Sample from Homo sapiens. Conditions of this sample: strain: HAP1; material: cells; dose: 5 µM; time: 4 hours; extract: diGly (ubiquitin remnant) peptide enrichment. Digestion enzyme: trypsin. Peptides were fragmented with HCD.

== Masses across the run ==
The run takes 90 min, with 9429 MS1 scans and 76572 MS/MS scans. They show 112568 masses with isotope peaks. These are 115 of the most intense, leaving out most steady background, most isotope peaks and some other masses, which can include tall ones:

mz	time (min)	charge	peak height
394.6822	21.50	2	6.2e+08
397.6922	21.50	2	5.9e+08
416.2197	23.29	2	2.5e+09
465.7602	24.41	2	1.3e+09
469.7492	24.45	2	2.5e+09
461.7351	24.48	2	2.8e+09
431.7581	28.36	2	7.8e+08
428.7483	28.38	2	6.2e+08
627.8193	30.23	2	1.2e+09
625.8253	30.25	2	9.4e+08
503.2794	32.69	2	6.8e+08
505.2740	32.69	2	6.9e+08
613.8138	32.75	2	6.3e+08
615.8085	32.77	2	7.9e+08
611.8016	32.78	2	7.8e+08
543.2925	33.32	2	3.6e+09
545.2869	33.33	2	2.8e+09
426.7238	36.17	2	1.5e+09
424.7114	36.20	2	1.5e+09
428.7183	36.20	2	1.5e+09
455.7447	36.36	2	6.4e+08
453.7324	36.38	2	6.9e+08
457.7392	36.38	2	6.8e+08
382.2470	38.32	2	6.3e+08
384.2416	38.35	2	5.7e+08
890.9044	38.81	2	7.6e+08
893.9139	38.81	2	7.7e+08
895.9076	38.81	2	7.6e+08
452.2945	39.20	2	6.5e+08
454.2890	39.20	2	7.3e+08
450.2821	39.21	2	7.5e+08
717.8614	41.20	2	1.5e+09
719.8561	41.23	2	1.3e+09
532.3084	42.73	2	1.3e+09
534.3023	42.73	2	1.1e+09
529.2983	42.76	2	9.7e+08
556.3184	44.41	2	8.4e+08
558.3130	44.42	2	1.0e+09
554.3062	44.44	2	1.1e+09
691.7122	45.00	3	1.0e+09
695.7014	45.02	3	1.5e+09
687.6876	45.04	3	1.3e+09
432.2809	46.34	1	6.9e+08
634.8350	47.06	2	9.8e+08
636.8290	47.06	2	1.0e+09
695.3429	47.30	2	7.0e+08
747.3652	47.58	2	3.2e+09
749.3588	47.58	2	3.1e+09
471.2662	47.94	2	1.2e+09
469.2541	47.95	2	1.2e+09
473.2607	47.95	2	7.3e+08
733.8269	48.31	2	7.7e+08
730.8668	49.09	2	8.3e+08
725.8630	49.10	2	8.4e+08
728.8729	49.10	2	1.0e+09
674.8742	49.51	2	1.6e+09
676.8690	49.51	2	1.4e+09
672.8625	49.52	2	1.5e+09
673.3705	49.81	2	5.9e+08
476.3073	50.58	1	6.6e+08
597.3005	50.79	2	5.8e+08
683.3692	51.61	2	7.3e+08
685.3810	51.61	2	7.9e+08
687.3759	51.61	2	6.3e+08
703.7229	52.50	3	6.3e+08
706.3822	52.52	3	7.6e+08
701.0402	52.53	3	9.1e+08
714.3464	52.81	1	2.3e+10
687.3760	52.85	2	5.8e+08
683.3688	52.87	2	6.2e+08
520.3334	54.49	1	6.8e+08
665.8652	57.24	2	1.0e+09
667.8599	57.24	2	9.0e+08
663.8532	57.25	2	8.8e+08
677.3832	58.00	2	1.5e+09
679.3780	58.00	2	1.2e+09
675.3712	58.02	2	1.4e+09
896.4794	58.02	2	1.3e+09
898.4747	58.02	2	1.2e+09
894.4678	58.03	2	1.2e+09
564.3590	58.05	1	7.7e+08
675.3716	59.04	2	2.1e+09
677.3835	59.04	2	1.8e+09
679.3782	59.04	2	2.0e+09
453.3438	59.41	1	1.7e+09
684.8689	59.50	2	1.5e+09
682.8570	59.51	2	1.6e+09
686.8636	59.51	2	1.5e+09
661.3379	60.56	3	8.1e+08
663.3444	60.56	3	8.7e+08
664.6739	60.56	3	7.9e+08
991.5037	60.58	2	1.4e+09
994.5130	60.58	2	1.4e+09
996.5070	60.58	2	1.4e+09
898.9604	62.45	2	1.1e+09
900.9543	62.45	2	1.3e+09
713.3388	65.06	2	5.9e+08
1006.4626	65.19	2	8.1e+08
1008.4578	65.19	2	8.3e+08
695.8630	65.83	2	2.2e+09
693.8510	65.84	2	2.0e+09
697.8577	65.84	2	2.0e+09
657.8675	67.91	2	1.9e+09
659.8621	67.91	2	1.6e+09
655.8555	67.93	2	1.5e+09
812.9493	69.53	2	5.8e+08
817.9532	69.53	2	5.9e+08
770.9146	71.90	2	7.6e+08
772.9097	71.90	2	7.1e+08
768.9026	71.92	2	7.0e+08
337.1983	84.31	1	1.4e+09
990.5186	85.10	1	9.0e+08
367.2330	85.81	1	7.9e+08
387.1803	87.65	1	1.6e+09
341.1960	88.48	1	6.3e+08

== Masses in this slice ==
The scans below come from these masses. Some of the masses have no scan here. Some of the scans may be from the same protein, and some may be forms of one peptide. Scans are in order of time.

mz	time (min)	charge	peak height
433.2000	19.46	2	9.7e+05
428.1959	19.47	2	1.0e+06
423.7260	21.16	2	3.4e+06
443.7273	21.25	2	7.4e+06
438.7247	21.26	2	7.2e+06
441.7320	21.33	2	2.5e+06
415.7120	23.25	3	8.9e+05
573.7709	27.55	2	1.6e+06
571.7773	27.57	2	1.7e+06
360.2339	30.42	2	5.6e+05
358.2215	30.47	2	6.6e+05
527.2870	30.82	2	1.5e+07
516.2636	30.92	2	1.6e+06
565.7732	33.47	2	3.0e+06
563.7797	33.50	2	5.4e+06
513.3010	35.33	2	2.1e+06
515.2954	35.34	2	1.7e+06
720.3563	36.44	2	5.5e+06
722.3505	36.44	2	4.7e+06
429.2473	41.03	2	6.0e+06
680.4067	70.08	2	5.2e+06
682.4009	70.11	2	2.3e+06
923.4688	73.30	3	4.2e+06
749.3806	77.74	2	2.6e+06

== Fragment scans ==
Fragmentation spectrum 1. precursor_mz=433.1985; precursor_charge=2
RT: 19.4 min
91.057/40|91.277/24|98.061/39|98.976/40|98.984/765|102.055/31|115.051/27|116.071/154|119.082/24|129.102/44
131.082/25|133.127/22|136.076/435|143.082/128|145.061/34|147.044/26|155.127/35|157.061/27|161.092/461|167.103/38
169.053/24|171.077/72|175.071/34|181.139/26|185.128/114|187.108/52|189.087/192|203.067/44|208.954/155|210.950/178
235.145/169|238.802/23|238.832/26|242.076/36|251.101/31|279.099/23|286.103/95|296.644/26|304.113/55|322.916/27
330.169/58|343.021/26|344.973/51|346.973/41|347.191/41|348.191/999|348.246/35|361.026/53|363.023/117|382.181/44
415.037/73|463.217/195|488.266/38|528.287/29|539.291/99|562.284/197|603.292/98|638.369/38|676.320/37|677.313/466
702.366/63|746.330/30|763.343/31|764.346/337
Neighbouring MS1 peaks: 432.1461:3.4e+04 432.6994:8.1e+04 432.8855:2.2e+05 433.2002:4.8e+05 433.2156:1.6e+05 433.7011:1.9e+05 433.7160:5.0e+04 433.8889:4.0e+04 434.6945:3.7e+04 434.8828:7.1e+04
Best match: TSDVDYR[Label:13C(6)15N(4)] (prob. 0.99)
Annotated peaks:
  136.076 imm(Y)
  161.092 a2
  171.077 b2-H2O
  175.071 int SD-CO
  185.128 y1
  189.087 b2
  203.067 int SD
  251.101 int DY-CO
  279.099 int DY
  286.103 b3-H2O
  304.113 b3
  348.191 y2
  463.217 y3
  562.284 y4
  677.313 y5
  746.330 y6-H2O
  764.346 y6

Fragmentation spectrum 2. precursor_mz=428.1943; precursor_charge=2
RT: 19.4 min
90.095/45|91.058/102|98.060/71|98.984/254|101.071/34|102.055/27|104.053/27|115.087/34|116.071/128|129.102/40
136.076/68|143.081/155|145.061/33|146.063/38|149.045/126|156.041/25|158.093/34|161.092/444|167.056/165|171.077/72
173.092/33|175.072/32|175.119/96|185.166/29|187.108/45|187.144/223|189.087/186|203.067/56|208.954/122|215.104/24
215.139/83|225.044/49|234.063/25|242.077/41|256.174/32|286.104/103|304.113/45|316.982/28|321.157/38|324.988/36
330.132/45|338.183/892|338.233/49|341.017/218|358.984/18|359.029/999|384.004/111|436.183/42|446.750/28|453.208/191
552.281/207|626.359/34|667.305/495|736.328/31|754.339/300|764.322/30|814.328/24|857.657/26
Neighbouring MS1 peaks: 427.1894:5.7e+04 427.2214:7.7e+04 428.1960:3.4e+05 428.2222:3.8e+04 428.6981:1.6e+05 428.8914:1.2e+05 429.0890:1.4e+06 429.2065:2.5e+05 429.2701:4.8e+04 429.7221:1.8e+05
Compared with scan 1, this peptide measures about 10.01 Da lighter. Shared peaks include scan 1's b2 and b3. Moved by the same mass: scan 1's y1 to 175.119, y2 to 338.183, y3 to 453.208, y4 to 552.281, y5 to 667.305.
Best match: TSDVDYR (prob. 0.99)
Annotated peaks:
  136.076 imm(Y)
  158.093 y1-NH3
  161.092 a2
  171.077 b2-H2O
  175.072 int SD-CO
  175.119 y1
  187.108 int DV-CO
  189.087 b2
  203.067 int SD
  215.104 int DV
  286.104 b3-H2O
  304.113 b3
  321.157 y2-NH3
  330.132 int DVD
  338.183 y2
  436.183 y3-NH3
  453.208 y3
  552.281 y4
  667.305 y5
  736.328 y6-H2O
  754.339 y6

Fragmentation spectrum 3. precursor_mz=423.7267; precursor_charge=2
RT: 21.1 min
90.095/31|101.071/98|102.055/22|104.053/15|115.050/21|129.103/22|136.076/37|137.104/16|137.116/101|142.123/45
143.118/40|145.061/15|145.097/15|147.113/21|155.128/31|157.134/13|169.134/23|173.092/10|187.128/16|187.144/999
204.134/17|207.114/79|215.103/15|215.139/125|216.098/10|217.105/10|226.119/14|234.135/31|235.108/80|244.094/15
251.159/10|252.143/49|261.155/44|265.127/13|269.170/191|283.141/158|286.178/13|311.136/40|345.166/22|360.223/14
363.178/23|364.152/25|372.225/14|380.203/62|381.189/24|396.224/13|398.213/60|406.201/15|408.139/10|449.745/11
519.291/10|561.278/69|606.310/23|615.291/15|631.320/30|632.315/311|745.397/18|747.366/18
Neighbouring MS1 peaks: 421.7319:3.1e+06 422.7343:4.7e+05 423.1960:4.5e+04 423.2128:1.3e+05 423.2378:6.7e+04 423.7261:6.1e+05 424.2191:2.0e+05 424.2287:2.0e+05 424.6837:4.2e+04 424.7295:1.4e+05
Best match: TIAYENK[Label:13C(6)15N(2)] (prob. 0.99)
Annotated peaks:
  102.055 imm(E)
  136.076 imm(Y)
  137.116 y1-H2O
  155.128 y1
  187.144 a2
  207.114 int AY-CO
  215.139 b2
  216.098 int EN-CO
  235.108 int AY
  244.094 int EN
  251.159 y2-H2O
  252.143 y2-NH3
  269.170 y2
  286.178 b3
  364.152 int AYE
  380.203 y3-H2O
  381.189 y3-NH3
  398.213 y3
  561.278 y4
  615.291 y5-NH3
  632.315 y5
  745.397 y6

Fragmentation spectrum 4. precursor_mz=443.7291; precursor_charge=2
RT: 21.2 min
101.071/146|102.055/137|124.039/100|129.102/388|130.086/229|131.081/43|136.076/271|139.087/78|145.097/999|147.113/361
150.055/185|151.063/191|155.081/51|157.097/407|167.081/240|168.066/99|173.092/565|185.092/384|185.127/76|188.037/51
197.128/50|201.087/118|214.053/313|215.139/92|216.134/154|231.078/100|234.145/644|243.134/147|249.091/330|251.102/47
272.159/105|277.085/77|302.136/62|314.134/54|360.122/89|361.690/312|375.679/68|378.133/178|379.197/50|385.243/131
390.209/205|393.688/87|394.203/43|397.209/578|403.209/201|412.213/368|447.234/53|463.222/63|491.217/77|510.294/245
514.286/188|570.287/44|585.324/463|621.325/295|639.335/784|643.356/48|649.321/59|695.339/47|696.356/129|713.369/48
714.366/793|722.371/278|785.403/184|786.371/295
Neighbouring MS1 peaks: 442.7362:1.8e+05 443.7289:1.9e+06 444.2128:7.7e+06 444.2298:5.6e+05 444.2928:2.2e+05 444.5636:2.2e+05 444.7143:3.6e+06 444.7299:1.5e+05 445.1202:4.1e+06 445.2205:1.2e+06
Best match: TAEAELSR[Label:13C(6)15N(4)] (prob. 0.99)
Annotated peaks:
  102.055 imm(E)
  145.097 a2
  155.081 b2-H2O
  173.092 b2
  185.127 y1
  272.159 y2
  302.136 b3
  385.243 y3
  514.286 y4
  585.324 y5
  696.356 y6-H2O
  714.366 y6
  785.403 y7

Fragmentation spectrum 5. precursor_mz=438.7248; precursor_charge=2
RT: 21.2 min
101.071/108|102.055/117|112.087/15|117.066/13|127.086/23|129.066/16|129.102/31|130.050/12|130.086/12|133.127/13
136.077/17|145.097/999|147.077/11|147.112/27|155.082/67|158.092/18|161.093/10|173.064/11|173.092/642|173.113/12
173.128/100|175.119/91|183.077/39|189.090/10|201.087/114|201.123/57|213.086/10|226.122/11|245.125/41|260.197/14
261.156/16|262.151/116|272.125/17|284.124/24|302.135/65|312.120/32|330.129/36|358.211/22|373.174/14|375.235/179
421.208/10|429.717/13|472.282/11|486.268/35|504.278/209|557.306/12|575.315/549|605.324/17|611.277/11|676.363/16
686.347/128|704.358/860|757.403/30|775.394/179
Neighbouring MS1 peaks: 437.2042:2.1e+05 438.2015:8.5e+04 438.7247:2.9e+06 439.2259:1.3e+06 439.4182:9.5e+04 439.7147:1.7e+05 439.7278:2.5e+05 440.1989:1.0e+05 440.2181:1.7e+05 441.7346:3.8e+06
Relative to scan 4, this peptide measures about 10.01 Da lighter. The peaks in common include that scan's b2 and b3. Shifted by that mass: scan 4's y1 to 175.119, y2 to 262.151, y3 to 375.235, y4 to 504.278, y5 to 575.315.
Best match: TAEAELSR (prob. 0.99)
Annotated peaks:
  102.055 imm(E)
  112.087 imm(R-NH3)
  145.097 a2
  155.082 b2-H2O
  158.092 y1-NH3
  173.092 b2
  173.128 int LS-CO
  175.119 y1
  183.077 int AE-H2O
  201.087 int AE
  201.123 int LS
  245.125 y2-NH3
  262.151 y2
  272.125 int AEA
  284.124 b3-H2O
  302.135 b3
  312.120 int EAE-H2O
  330.129 int EAE
  358.211 y3-NH3
  373.174 b4
  375.235 y3
  429.717 precursor-H2O²⁺
  486.268 y4-H2O
  504.278 y4
  557.306 y5-H2O
  575.315 y5
  686.347 y6-H2O
  704.358 y6
  775.394 y7

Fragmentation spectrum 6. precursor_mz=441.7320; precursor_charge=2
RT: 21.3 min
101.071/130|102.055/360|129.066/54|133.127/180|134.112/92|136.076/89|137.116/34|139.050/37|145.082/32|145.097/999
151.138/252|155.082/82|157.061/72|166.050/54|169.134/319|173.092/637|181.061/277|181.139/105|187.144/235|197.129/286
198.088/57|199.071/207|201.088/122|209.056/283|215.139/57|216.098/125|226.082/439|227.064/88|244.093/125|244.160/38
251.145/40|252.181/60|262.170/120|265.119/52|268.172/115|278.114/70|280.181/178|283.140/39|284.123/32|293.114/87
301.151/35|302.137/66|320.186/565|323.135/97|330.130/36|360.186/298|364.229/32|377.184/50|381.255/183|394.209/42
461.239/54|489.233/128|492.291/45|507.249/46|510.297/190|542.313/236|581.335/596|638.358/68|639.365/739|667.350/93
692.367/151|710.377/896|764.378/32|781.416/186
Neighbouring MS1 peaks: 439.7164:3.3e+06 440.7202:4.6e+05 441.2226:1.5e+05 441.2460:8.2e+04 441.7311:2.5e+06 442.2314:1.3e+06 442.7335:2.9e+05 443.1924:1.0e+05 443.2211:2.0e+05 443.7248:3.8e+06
Relative to scan 5, this peptide measures about 6.01 Da heavier. The peaks in common include that scan's b2 and b3. Moved by the same mass: scan 5's y1 to 181.139, y2 to 268.172, y3 to 381.255, y4 to 510.297, y5 to 581.335.
Best match: TAEAELSR[Label:13C(6)] (prob. 0.90)
Annotated peaks:
  102.055 imm(E)
  145.097 a2
  155.082 b2-H2O
  173.092 b2
  181.139 y1
  251.145 y2-NH3
  268.172 y2
  284.123 b3-H2O
  302.137 b3
  330.130 int EAE
  364.229 y3-NH3
  381.255 y3
  492.291 y4-H2O
  510.297 y4
  581.335 y5
  692.367 y6-H2O
  710.377 y6
  781.416 y7

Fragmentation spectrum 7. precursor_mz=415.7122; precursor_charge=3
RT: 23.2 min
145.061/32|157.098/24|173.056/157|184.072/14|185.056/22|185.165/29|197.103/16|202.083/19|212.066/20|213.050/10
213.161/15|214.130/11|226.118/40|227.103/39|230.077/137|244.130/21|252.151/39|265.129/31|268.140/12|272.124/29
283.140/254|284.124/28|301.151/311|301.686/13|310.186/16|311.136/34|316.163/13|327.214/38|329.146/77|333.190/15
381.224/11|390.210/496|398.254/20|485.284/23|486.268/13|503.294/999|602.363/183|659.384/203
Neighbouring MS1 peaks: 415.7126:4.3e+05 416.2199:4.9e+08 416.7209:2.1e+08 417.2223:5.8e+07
Best match: unidentified

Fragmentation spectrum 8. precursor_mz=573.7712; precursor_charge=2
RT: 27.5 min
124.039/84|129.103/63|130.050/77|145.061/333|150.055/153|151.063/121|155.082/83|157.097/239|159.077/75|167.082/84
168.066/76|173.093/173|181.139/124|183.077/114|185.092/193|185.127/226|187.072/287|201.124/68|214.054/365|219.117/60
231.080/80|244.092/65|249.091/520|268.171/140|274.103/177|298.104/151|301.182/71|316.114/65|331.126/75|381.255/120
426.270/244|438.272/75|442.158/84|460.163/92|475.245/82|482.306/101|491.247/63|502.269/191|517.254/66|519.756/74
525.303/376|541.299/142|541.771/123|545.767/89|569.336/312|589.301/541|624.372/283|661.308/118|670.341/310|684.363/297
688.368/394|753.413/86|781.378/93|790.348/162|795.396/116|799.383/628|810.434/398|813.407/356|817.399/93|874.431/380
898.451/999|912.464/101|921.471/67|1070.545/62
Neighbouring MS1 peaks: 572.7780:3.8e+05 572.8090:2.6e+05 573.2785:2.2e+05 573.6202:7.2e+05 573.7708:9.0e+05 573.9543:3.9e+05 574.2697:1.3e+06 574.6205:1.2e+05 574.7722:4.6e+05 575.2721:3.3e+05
Best match: TM[Oxidation]VEEDLQR[Label:13C(6)15N(4)] (prob. 0.99)
Annotated peaks:
  185.092 b2-CH4SO
  185.127 y1
  231.080 b2-H2O
  249.091 b2
  426.270 y3
  541.299 y4
  541.771 precursor-CH4SO²⁺
  670.341 y5
  781.378 y6-H2O
  799.383 y6
  898.451 y7

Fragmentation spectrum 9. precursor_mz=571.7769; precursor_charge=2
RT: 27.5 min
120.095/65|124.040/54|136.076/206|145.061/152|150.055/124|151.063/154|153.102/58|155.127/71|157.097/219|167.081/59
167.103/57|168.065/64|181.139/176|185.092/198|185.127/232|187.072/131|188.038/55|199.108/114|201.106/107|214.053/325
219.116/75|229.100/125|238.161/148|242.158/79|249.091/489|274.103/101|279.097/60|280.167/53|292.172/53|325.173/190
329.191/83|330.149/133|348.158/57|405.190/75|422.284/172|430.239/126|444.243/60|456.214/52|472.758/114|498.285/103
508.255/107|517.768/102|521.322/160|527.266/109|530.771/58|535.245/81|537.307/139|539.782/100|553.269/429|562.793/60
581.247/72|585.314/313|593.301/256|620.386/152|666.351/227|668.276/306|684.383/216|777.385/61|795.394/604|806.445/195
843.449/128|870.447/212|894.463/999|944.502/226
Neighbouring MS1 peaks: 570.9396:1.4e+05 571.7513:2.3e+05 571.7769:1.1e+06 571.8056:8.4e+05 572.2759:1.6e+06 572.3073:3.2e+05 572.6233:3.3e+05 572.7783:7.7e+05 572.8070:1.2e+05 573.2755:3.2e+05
Compared with scan 8, the neutral mass is about 3.99 Da lighter. Recurring here: that scan's b2. Shifted by that mass: scan 8's y1 to 181.139, y3 to 422.284, y4 to 537.307, y5 to 666.351, y6 to 795.394.
Best match: TM[Oxidation]VEEDLQR[Label:13C(6)] (prob. 0.99)
Annotated peaks:
  181.139 y1
  185.092 b2-CH4SO
  249.091 b2
  292.172 y2-NH3
  330.149 b3-H2O
  348.158 b3
  422.284 y3
  537.307 y4
  666.351 y5
  777.385 y6-H2O
  795.394 y6
  894.463 y7

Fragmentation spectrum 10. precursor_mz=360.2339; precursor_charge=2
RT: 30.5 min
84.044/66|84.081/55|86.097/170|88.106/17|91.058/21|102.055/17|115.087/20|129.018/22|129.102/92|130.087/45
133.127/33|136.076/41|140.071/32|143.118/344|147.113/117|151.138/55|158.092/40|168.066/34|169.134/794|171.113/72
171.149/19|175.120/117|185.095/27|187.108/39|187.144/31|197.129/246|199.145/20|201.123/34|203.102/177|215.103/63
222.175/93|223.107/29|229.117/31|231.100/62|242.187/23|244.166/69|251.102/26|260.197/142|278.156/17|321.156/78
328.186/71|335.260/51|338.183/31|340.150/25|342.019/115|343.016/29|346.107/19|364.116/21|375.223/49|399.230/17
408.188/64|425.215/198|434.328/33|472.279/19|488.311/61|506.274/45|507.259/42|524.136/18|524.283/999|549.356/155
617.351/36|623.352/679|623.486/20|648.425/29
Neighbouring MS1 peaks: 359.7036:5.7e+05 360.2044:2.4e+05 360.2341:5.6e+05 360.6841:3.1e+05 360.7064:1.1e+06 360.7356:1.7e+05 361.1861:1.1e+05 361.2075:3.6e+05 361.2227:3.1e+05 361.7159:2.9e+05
Best match: AVDVLAK[Label:2H(4)] (prob. 0.95)
Annotated peaks:
  86.097 imm(L/I)
  133.127 y1-H2O
  143.118 a2
  151.138 y1
  171.113 b2
  222.175 y2
  335.260 y3
  434.328 y4
  549.356 y5
  648.425 y6

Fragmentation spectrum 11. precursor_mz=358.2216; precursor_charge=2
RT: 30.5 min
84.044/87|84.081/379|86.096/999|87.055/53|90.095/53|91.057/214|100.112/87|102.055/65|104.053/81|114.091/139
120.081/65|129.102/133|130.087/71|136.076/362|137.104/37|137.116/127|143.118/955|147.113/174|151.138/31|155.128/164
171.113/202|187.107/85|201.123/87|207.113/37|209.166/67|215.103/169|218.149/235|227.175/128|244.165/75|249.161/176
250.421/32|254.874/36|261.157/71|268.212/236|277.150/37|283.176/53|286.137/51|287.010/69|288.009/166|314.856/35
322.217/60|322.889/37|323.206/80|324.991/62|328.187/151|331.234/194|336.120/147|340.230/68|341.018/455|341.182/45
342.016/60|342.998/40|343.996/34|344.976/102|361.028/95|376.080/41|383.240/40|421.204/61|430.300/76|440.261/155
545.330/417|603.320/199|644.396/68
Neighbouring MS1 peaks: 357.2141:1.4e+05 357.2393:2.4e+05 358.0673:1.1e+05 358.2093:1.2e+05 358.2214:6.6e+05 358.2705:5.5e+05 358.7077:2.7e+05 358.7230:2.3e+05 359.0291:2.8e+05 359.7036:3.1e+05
Compared with scan 10, the neutral mass is about 4.02 Da lighter. The peaks in common include that scan's b2. Moved by the same mass: scan 10's y1 to 147.113, y2 to 218.149, y3 to 331.234, y4 to 430.300, y5 to 545.330.
Best match: AVDVLAK (prob. 0.99)
Annotated peaks:
  84.081 imm(K-NH3)
  86.096 imm(L/I)
  129.102 y1-H2O
  130.087 y1-NH3
  143.118 a2
  147.113 y1
  171.113 b2
  201.123 y2-NH3
  218.149 y2
  286.137 b3
  328.187 int DVL
  331.234 y3
  430.300 y4
  545.330 y5
  644.396 y6

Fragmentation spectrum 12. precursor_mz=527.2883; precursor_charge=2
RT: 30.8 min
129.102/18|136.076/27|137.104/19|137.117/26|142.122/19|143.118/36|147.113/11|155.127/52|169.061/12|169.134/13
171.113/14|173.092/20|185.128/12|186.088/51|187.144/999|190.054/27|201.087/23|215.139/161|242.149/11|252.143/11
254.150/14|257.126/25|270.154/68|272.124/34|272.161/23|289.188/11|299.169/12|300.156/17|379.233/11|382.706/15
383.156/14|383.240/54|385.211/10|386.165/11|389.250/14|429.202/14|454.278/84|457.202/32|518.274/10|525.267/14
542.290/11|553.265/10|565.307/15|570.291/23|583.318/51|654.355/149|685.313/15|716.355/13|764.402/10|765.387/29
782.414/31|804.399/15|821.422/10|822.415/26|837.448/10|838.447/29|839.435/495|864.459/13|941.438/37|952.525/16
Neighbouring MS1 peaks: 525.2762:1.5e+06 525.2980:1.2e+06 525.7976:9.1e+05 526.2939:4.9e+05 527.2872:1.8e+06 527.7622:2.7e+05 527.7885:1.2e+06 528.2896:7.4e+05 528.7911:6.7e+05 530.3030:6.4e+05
Best match: TLGQAEALDK[Label:13C(6)15N(2)] (prob. 0.99)
Annotated peaks:
  137.117 y1-H2O
  143.118 int LG-CO
  155.127 y1
  171.113 int LG
  173.092 int AE-CO
  185.128 int AL
  186.088 int GQ
  187.144 a2
  201.087 int AE
  215.139 b2
  252.143 y2-H2O
  254.150 b3-H2O
  257.126 int GQA
  270.154 y2
  272.124 int AEA
  272.161 b3
  299.169 int LGQ
  300.156 int ALD
  382.706 y7-H2O²⁺
  383.240 y3
  385.211 int AEAL
  386.165 int GQAE
  454.278 y4
  565.307 y5-H2O
  583.318 y5
  654.355 y6
  764.402 y7-H2O
  765.387 y7-NH3
  782.414 y7
  821.422 y8-H2O
  822.415 y8-NH3
  839.435 y8
  952.525 y9

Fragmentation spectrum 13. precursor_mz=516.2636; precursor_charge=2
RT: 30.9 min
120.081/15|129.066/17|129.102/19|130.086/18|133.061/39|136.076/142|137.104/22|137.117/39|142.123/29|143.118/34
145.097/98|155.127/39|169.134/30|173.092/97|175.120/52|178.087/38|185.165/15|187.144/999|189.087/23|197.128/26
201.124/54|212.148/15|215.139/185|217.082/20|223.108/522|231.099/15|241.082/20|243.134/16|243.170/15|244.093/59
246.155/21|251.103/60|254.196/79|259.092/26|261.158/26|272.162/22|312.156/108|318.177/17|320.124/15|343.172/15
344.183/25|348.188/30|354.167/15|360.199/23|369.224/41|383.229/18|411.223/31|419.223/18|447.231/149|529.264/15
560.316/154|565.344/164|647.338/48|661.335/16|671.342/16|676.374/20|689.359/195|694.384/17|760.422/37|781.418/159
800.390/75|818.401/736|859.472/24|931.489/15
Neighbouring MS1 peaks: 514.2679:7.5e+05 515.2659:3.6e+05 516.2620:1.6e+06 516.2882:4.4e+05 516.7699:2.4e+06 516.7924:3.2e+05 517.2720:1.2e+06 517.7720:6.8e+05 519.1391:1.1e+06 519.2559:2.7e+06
Best match: SYSEPVDVK[Label:13C(6)15N(2)] (prob. 0.85)
Annotated peaks:
  136.076 imm(Y)
  137.117 y1-H2O
  155.127 y1
  223.108 a2
  251.103 b2
  254.196 y2
  312.156 int PVD
  320.124 b3-H2O
  369.224 y3
  411.223 int PVDV
  565.344 y5
  676.374 y6-H2O
  694.384 y6
  781.418 y7

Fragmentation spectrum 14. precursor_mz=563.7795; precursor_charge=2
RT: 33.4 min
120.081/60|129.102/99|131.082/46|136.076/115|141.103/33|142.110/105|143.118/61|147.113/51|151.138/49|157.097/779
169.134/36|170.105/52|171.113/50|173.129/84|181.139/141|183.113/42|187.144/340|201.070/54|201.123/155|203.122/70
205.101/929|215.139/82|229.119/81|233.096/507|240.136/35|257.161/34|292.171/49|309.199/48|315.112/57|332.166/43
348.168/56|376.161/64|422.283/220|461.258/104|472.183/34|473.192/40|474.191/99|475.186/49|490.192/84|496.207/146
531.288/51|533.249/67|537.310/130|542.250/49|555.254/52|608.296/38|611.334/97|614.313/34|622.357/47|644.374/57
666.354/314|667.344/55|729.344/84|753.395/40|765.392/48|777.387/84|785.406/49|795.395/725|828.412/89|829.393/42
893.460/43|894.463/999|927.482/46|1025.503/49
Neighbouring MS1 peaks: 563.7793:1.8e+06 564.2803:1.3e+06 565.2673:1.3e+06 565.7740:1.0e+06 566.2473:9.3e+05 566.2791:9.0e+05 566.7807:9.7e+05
Against scan 9, this peptide measures about 15.99 Da lighter. Shared peaks include scan 9's y1, y3, y4, y5, y6 and y7. Shifted by that mass: scan 9's b2 to 233.096, b3 to 332.166.
Best match: TMVEEDLQR[Label:13C(6)] (prob. 0.99)
Annotated peaks:
  181.139 y1
  201.123 int VE-CO
  205.101 a2
  229.119 int VE
  233.096 b2
  292.171 y2-NH3
  309.199 y2
  332.166 b3
  422.283 y3
  537.310 y4
  666.354 y5
  777.387 y6-H2O
  795.395 y6
  894.463 y7
  1025.503 y8

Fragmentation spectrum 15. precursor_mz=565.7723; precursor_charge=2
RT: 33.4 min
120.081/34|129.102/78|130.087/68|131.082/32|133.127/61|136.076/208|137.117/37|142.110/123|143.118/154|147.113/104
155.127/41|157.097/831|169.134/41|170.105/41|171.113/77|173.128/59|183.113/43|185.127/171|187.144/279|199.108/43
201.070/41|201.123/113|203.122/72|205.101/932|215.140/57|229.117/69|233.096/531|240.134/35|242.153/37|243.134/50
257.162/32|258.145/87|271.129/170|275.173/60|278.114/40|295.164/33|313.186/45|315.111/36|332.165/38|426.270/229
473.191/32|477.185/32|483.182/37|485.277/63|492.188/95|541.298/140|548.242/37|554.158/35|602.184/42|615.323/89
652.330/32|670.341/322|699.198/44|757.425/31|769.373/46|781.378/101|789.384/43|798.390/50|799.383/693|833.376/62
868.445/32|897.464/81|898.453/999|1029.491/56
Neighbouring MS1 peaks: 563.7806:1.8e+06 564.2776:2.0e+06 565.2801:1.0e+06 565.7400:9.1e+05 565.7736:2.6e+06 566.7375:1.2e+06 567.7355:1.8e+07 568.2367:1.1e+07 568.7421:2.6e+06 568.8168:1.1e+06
Against scan 8, the neutral mass is about 16.00 Da lighter. Shared peaks include scan 8's y1, y3, y4, y5, y6 and y7. Shifted by that mass: that scan's b2 to 233.096.
Best match: TMVEEDLQR[Label:13C(6)15N(4)] (prob. 0.99)
Annotated peaks:
  185.127 y1
  201.123 int VE-CO
  205.101 a2
  229.117 int VE
  233.096 b2
  313.186 y2
  332.165 b3
  426.270 y3
  473.191 int VEED
  541.298 y4
  652.330 y5-H2O
  670.341 y5
  781.378 y6-H2O
  799.383 y6
  898.453 y7
  1029.491 y8

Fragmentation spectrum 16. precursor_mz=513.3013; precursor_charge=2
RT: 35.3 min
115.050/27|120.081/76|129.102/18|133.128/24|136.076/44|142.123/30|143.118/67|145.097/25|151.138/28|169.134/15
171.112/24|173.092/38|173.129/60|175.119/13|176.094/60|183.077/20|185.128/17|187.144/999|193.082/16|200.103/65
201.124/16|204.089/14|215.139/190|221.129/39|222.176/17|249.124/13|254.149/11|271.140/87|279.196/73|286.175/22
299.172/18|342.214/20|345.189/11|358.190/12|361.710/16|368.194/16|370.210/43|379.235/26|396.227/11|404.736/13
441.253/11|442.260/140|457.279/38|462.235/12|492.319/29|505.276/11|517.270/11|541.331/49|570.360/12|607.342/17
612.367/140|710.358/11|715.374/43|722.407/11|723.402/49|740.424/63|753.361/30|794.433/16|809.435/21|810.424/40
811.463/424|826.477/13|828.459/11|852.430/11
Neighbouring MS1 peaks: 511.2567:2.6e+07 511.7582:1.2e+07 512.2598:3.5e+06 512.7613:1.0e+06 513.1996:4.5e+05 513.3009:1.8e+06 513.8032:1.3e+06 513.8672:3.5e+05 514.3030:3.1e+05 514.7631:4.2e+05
Best match: TIAQAVYGAK[Label:2H(4)] (prob. 0.99)
Annotated peaks:
  133.128 y1-H2O
  136.076 imm(Y)
  143.118 int AV-CO
  151.138 y1
  171.112 int AV
  185.128 int IA
  187.144 a2
  200.103 int AQ
  215.139 b2
  222.176 y2
  271.140 int AQA
  279.196 y3
  286.175 b3
  299.172 int QAV
  370.210 int AQAV
  396.227 b4-H2O
  442.260 y4
  462.235 int QAVY
  541.331 y5
  612.367 y6
  723.402 y7-NH3
  740.424 y7
  794.433 y8-NH3
  811.463 y8

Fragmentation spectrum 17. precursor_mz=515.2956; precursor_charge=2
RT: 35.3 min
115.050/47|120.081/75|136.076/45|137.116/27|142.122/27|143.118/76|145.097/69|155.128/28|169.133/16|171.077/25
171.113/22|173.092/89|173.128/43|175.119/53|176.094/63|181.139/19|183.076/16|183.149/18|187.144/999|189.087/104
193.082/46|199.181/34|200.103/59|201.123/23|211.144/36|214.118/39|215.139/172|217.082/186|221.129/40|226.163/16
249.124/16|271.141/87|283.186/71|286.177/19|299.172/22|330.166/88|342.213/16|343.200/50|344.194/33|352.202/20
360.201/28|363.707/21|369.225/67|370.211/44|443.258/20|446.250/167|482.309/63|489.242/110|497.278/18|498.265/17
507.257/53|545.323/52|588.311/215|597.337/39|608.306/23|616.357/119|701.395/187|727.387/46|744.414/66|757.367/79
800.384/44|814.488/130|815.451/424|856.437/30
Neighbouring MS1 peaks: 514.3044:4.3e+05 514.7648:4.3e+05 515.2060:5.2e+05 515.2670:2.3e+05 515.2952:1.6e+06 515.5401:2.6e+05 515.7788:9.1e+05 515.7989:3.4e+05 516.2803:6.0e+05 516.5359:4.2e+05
Relative to scan 16, this peptide measures about 3.99 Da heavier. Recurring here: that scan's b2 and b3. Moved by the same mass: that scan's y1 to 155.128, y2 to 226.163, y3 to 283.186, y4 to 446.250, y5 to 545.323.
Best match: TIAQAVYGAK[Label:13C(6)15N(2)] (prob. 0.99)
Annotated peaks:
  136.076 imm(Y)
  137.116 y1-H2O
  143.118 int AV-CO
  155.128 y1
  171.113 int AV
  187.144 a2
  200.103 int AQ
  215.139 b2
  226.163 y2
  271.141 int AQA
  283.186 y3
  286.177 b3
  299.172 int QAV
  370.211 int AQAV
  446.250 y4
  545.323 y5
  616.357 y6
  727.387 y7-NH3
  744.414 y7
  815.451 y8

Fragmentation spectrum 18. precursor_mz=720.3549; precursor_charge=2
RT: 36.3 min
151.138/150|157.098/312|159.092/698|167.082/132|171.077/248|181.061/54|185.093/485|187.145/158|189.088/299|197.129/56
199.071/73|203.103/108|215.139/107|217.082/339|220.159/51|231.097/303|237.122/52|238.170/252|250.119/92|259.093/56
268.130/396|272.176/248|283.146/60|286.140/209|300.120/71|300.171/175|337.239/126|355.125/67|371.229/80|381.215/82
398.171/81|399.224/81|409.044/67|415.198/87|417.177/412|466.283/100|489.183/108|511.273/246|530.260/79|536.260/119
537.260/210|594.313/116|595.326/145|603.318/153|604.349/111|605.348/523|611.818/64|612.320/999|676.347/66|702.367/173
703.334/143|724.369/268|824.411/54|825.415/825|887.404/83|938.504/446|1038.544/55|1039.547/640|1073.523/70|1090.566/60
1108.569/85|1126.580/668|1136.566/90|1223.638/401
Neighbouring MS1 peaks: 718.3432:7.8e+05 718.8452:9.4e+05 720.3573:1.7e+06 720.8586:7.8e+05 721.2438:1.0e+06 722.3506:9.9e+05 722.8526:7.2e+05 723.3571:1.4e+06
Best match: TDPSTLTEEEVSK[Label:2H(4)] (prob. 0.99)
Annotated peaks:
  151.138 y1
  157.098 int PS-CO
  167.082 int PS-H2O
  185.093 int PS
  187.145 int TL-CO
  189.088 a2
  197.129 int TL-H2O
  199.071 b2-H2O
  203.103 int TE-CO
  215.139 int TL
  217.082 b2
  220.159 y2-H2O
  231.097 int TE
  238.170 y2
  259.093 int EE
  286.140 a3
  300.120 int DPS
  337.239 y3
  399.224 int PSTL
  466.283 y4
  489.183 int TEEE
  511.273 y9-H2O²⁺
  595.326 y5
  603.318 y11-H2O²⁺
  612.320 y11²⁺
  724.369 y6
  825.415 y7
  938.504 y8
  1039.547 y9
  1108.569 y10-H2O
  1126.580 y10
  1223.638 y11

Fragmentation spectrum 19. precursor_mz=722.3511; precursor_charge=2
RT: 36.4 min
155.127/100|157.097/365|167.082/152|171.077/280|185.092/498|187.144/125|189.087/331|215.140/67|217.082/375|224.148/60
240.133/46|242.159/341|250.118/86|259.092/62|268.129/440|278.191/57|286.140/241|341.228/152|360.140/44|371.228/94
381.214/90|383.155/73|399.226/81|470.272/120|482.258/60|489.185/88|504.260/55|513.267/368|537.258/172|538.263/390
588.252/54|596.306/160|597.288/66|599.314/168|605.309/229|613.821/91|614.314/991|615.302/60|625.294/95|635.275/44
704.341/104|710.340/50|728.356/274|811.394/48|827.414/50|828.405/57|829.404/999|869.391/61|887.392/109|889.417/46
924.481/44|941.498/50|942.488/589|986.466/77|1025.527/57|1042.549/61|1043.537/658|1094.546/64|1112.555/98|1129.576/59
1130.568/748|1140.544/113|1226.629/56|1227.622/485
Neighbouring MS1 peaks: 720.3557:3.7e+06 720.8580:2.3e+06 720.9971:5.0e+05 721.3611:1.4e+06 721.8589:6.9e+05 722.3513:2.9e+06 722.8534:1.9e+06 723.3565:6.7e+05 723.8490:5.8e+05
Compared with scan 18, the neutral mass is about 3.99 Da heavier. The peaks in common include that scan's b2. Shifted by that mass: scan 18's y1 to 155.127, y2 to 242.159, y3 to 341.228, y4 to 470.272, y5 to 599.314.
Best match: TDPSTLTEEEVSK[Label:13C(6)15N(2)] (prob. 0.99)
Annotated peaks:
  155.127 y1
  157.097 int PS-CO
  167.082 int PS-H2O
  185.092 int PS
  187.144 int TL-CO
  189.087 a2
  215.140 int TL
  217.082 b2
  224.148 y2-H2O
  242.159 y2
  259.092 int EE
  286.140 a3
  341.228 y3
  360.140 int TEE
  383.155 b4-H2O
  399.226 int PSTL
  470.272 y4
  489.185 int TEEE
  513.267 y9-H2O²⁺
  597.288 b6-H2O
  599.314 y5
  605.309 y11-H2O²⁺
  614.314 y11²⁺
  615.302 b6
  710.340 y6-H2O
  728.356 y6
  811.394 y7-H2O
  829.404 y7
  924.481 y8-H2O
  942.488 y8
  1025.527 y9-H2O
  1043.537 y9
  1112.555 y10-H2O
  1130.568 y10
  1227.622 y11

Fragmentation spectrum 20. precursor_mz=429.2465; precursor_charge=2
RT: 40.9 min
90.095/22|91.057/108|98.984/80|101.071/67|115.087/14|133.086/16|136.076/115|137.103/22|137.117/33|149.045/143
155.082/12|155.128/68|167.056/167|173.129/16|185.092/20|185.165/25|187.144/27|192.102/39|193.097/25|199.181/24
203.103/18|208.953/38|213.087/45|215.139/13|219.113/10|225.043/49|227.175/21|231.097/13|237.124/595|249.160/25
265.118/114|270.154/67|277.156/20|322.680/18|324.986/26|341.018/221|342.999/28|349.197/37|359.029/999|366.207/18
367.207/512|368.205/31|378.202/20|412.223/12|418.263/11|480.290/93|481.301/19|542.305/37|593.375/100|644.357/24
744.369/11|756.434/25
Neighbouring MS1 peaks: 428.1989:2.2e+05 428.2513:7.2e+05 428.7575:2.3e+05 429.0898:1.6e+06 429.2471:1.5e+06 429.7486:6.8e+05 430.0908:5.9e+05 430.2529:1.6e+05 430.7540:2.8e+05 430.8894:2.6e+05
Best match: TYLLPDK[Label:13C(6)15N(2)] (prob. 0.99)
Annotated peaks:
  136.076 imm(Y)
  137.117 y1-H2O
  155.128 y1
  185.092 int PD-CO
  199.181 int LL-CO
  213.087 int PD
  227.175 int LL
  237.124 a2
  249.160 int YL-CO
  265.118 b2
  270.154 y2
  277.156 int YL
  349.197 y3-H2O
  367.207 y3
  378.202 b3
  480.290 y4
  593.375 y5
  756.434 y6

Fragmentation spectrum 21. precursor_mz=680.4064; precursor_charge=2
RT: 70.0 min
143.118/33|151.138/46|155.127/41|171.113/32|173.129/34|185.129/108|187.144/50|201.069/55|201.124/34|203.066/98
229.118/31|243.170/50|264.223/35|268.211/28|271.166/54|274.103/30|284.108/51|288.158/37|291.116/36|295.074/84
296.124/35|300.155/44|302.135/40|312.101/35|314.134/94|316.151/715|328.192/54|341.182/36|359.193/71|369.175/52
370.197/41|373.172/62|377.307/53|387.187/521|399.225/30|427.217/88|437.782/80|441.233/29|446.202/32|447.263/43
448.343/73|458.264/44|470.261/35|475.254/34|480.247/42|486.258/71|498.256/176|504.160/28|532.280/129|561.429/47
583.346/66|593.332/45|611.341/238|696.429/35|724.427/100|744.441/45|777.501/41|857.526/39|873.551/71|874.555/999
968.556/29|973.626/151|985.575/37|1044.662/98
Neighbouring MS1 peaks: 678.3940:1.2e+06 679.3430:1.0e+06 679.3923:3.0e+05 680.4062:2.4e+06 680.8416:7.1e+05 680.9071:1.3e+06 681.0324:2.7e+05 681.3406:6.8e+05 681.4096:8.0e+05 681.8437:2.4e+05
Best match: SDLAVPSELALLK[Label:2H(4)] (prob. 0.99)
Annotated peaks:
  143.118 int AV-CO
  151.138 y1
  171.113 int AV
  185.129 int LA
  201.124 int DL-CO
  203.066 b2
  229.118 int DL
  264.223 y2
  288.158 a3
  296.124 int PSE-H2O
  300.155 int DLA
  314.134 int PSE
  316.151 b3
  359.193 a4
  369.175 b4-H2O
  377.307 y3
  387.187 b4
  399.225 int DLAV
  427.217 int PSEL
  437.782 y8²⁺
  448.343 y4
  458.264 a5
  486.258 b5
  498.256 int PSELA
  561.429 y5
  611.341 int PSELAL
  777.501 y7
  857.526 y8-NH3
  874.555 y8
  973.626 y9
  1044.662 y10

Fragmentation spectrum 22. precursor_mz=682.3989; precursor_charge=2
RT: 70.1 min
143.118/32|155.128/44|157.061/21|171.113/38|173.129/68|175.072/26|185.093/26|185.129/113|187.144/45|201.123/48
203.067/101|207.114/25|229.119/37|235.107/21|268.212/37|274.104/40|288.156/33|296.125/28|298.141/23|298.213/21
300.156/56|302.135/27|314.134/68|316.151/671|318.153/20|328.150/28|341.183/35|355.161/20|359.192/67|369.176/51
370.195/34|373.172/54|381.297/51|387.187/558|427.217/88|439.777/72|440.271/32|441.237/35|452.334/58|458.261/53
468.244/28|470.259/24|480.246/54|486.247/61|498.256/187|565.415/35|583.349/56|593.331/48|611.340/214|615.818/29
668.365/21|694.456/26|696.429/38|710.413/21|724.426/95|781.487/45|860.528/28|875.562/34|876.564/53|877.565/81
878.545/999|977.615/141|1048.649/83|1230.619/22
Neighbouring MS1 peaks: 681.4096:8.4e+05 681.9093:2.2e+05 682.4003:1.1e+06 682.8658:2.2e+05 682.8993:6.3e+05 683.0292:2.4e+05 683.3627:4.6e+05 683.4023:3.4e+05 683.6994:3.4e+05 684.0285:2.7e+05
Relative to scan 21, this peptide measures about 3.99 Da heavier. The peaks in common include scan 21's b2, b3 and b4. Moved by the same mass: that scan's y1 to 155.128, y2 to 268.212, y3 to 381.297, y4 to 452.334, y5 to 565.415.
Best match: SDLAVPSELALLK[Label:13C(6)15N(2)] (prob. 0.99)
Annotated peaks:
  143.118 int AV-CO
  155.128 y1
  171.113 int AV
  175.072 a2
  185.093 int PS
  185.129 int LA
  201.123 int DL-CO
  203.067 b2
  229.119 int DL
  268.212 y2
  288.156 a3
  296.125 int PSE-H2O
  298.141 b3-H2O
  298.213 int LAL
  300.156 int DLA
  314.134 int PSE
  316.151 b3
  359.192 a4
  369.176 b4-H2O
  381.297 y3
  387.187 b4
  427.217 int PSEL
  439.777 y8²⁺
  452.334 y4
  468.244 b5-H2O
  498.256 int PSELA
  565.415 y5
  611.340 int PSELAL
  694.456 y6
  781.487 y7
  860.528 y8-H2O
  878.545 y8
  977.615 y9
  1048.649 y10

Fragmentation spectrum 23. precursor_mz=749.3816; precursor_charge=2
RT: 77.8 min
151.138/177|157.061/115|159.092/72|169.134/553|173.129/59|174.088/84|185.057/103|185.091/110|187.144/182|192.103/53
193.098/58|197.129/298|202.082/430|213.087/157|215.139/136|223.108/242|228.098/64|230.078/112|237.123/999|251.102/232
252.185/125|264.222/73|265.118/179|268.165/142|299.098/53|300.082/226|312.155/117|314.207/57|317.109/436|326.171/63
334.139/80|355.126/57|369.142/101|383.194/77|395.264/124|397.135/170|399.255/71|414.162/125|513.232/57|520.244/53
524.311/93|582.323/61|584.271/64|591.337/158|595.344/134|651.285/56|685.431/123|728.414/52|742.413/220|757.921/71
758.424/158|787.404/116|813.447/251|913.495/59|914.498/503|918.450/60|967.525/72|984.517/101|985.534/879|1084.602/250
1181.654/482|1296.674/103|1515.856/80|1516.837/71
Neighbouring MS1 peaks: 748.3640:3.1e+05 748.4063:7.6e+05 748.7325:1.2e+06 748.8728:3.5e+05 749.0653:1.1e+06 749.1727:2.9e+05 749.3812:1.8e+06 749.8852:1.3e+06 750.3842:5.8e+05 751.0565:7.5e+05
Best match: SNDPVATAFAEMLK[Label:2H(4)] (prob. 0.99)
Annotated peaks:
  151.138 y1
  169.134 int PV-CO
  174.088 a2
  185.057 b2-NH3
  185.091 int DP-CO
  197.129 int PV
  202.082 b2
  213.087 int DP
  230.078 int ND
  264.222 y2
  268.165 int PVA
  299.098 b3-H2O
  300.082 b3-NH3
  312.155 int DPV
  317.109 b3
  383.194 int DPVA
  395.264 y3
  397.135 b4-NH3
  414.162 b4
  513.232 b5
  524.311 y4
  582.323 y11-H2O²⁺
  584.271 b6
  591.337 y11²⁺
  595.344 y5
  742.413 y6
  813.447 y7
  914.498 y8
  967.525 y9-H2O
  985.534 y9
  1084.602 y10
  1181.654 y11
  1296.674 y12

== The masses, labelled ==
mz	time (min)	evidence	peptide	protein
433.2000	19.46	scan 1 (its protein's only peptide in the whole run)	TSDVDYR[Label:13C(6)15N(4)]	TNKS (rests on one peptide)
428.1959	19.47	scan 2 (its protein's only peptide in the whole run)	TSDVDYR	TNKS (rests on one peptide)
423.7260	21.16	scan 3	TIAYENK[Label:13C(6)15N(2)]	LGALS3BP
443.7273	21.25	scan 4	TAEAELSR[Label:13C(6)15N(4)]	GOLGA3
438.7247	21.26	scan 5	TAEAELSR	GOLGA3
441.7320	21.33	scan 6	TAEAELSR[Label:13C(6)]	GOLGA3
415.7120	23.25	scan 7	unknown	-
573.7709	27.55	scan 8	TM[Oxidation]VEEDLQR[Label:13C(6)15N(4)]	GOLGA3
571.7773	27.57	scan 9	TM[Oxidation]VEEDLQR[Label:13C(6)]	GOLGA3
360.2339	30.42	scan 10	AVDVLAK[Label:2H(4)]	MTHFD1L
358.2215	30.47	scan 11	AVDVLAK	MTHFD1L
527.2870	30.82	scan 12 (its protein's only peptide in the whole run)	TLGQAEALDK[Label:13C(6)15N(2)]	AK4 (rests on one peptide)
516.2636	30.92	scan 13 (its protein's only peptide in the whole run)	SYSEPVDVK[Label:13C(6)15N(2)]	TOX (rests on one peptide)
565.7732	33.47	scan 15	TMVEEDLQR[Label:13C(6)15N(4)]	GOLGA3
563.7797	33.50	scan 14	TMVEEDLQR[Label:13C(6)]	GOLGA3
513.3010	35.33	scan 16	TIAQAVYGAK[Label:2H(4)]	MTHFD1L
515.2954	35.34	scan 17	TIAQAVYGAK[Label:13C(6)15N(2)]	MTHFD1L
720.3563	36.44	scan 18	TDPSTLTEEEVSK[Label:2H(4)]	MTHFD1L
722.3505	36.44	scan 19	TDPSTLTEEEVSK[Label:13C(6)15N(2)]	MTHFD1L
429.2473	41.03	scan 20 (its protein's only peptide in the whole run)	TYLLPDK[Label:13C(6)15N(2)]	SYTL4 (rests on one peptide)
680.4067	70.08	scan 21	SDLAVPSELALLK[Label:2H(4)]	LGALS3BP
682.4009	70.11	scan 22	SDLAVPSELALLK[Label:13C(6)15N(2)]	LGALS3BP
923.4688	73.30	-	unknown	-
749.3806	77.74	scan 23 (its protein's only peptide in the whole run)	SNDPVATAFAEMLK[Label:2H(4)]	TMOD3 (rests on one peptide)

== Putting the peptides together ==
- Scans 3, 21 and 22: 2 peptides of Galectin-3-binding protein (LGALS3BP, Q08380). These scans cover residues 311-323 and 515-521 of its 585 residues.
- Scans 4, 5, 6, 8, 9, 14 and 15: 2 peptides of Golgin subfamily A member 3 (GOLGA3, Q08378). These scans cover residues 664-672 and 896-903 of its 1498 residues.
- Scans 10, 11, 16, 17, 18 and 19: 3 peptides of Monofunctional C1-tetrahydrofolate synthase, mitochondrial (MTHFD1L, Q6UB35). These scans cover residues 373-379, 548-560 and 871-880 of its 978 residues.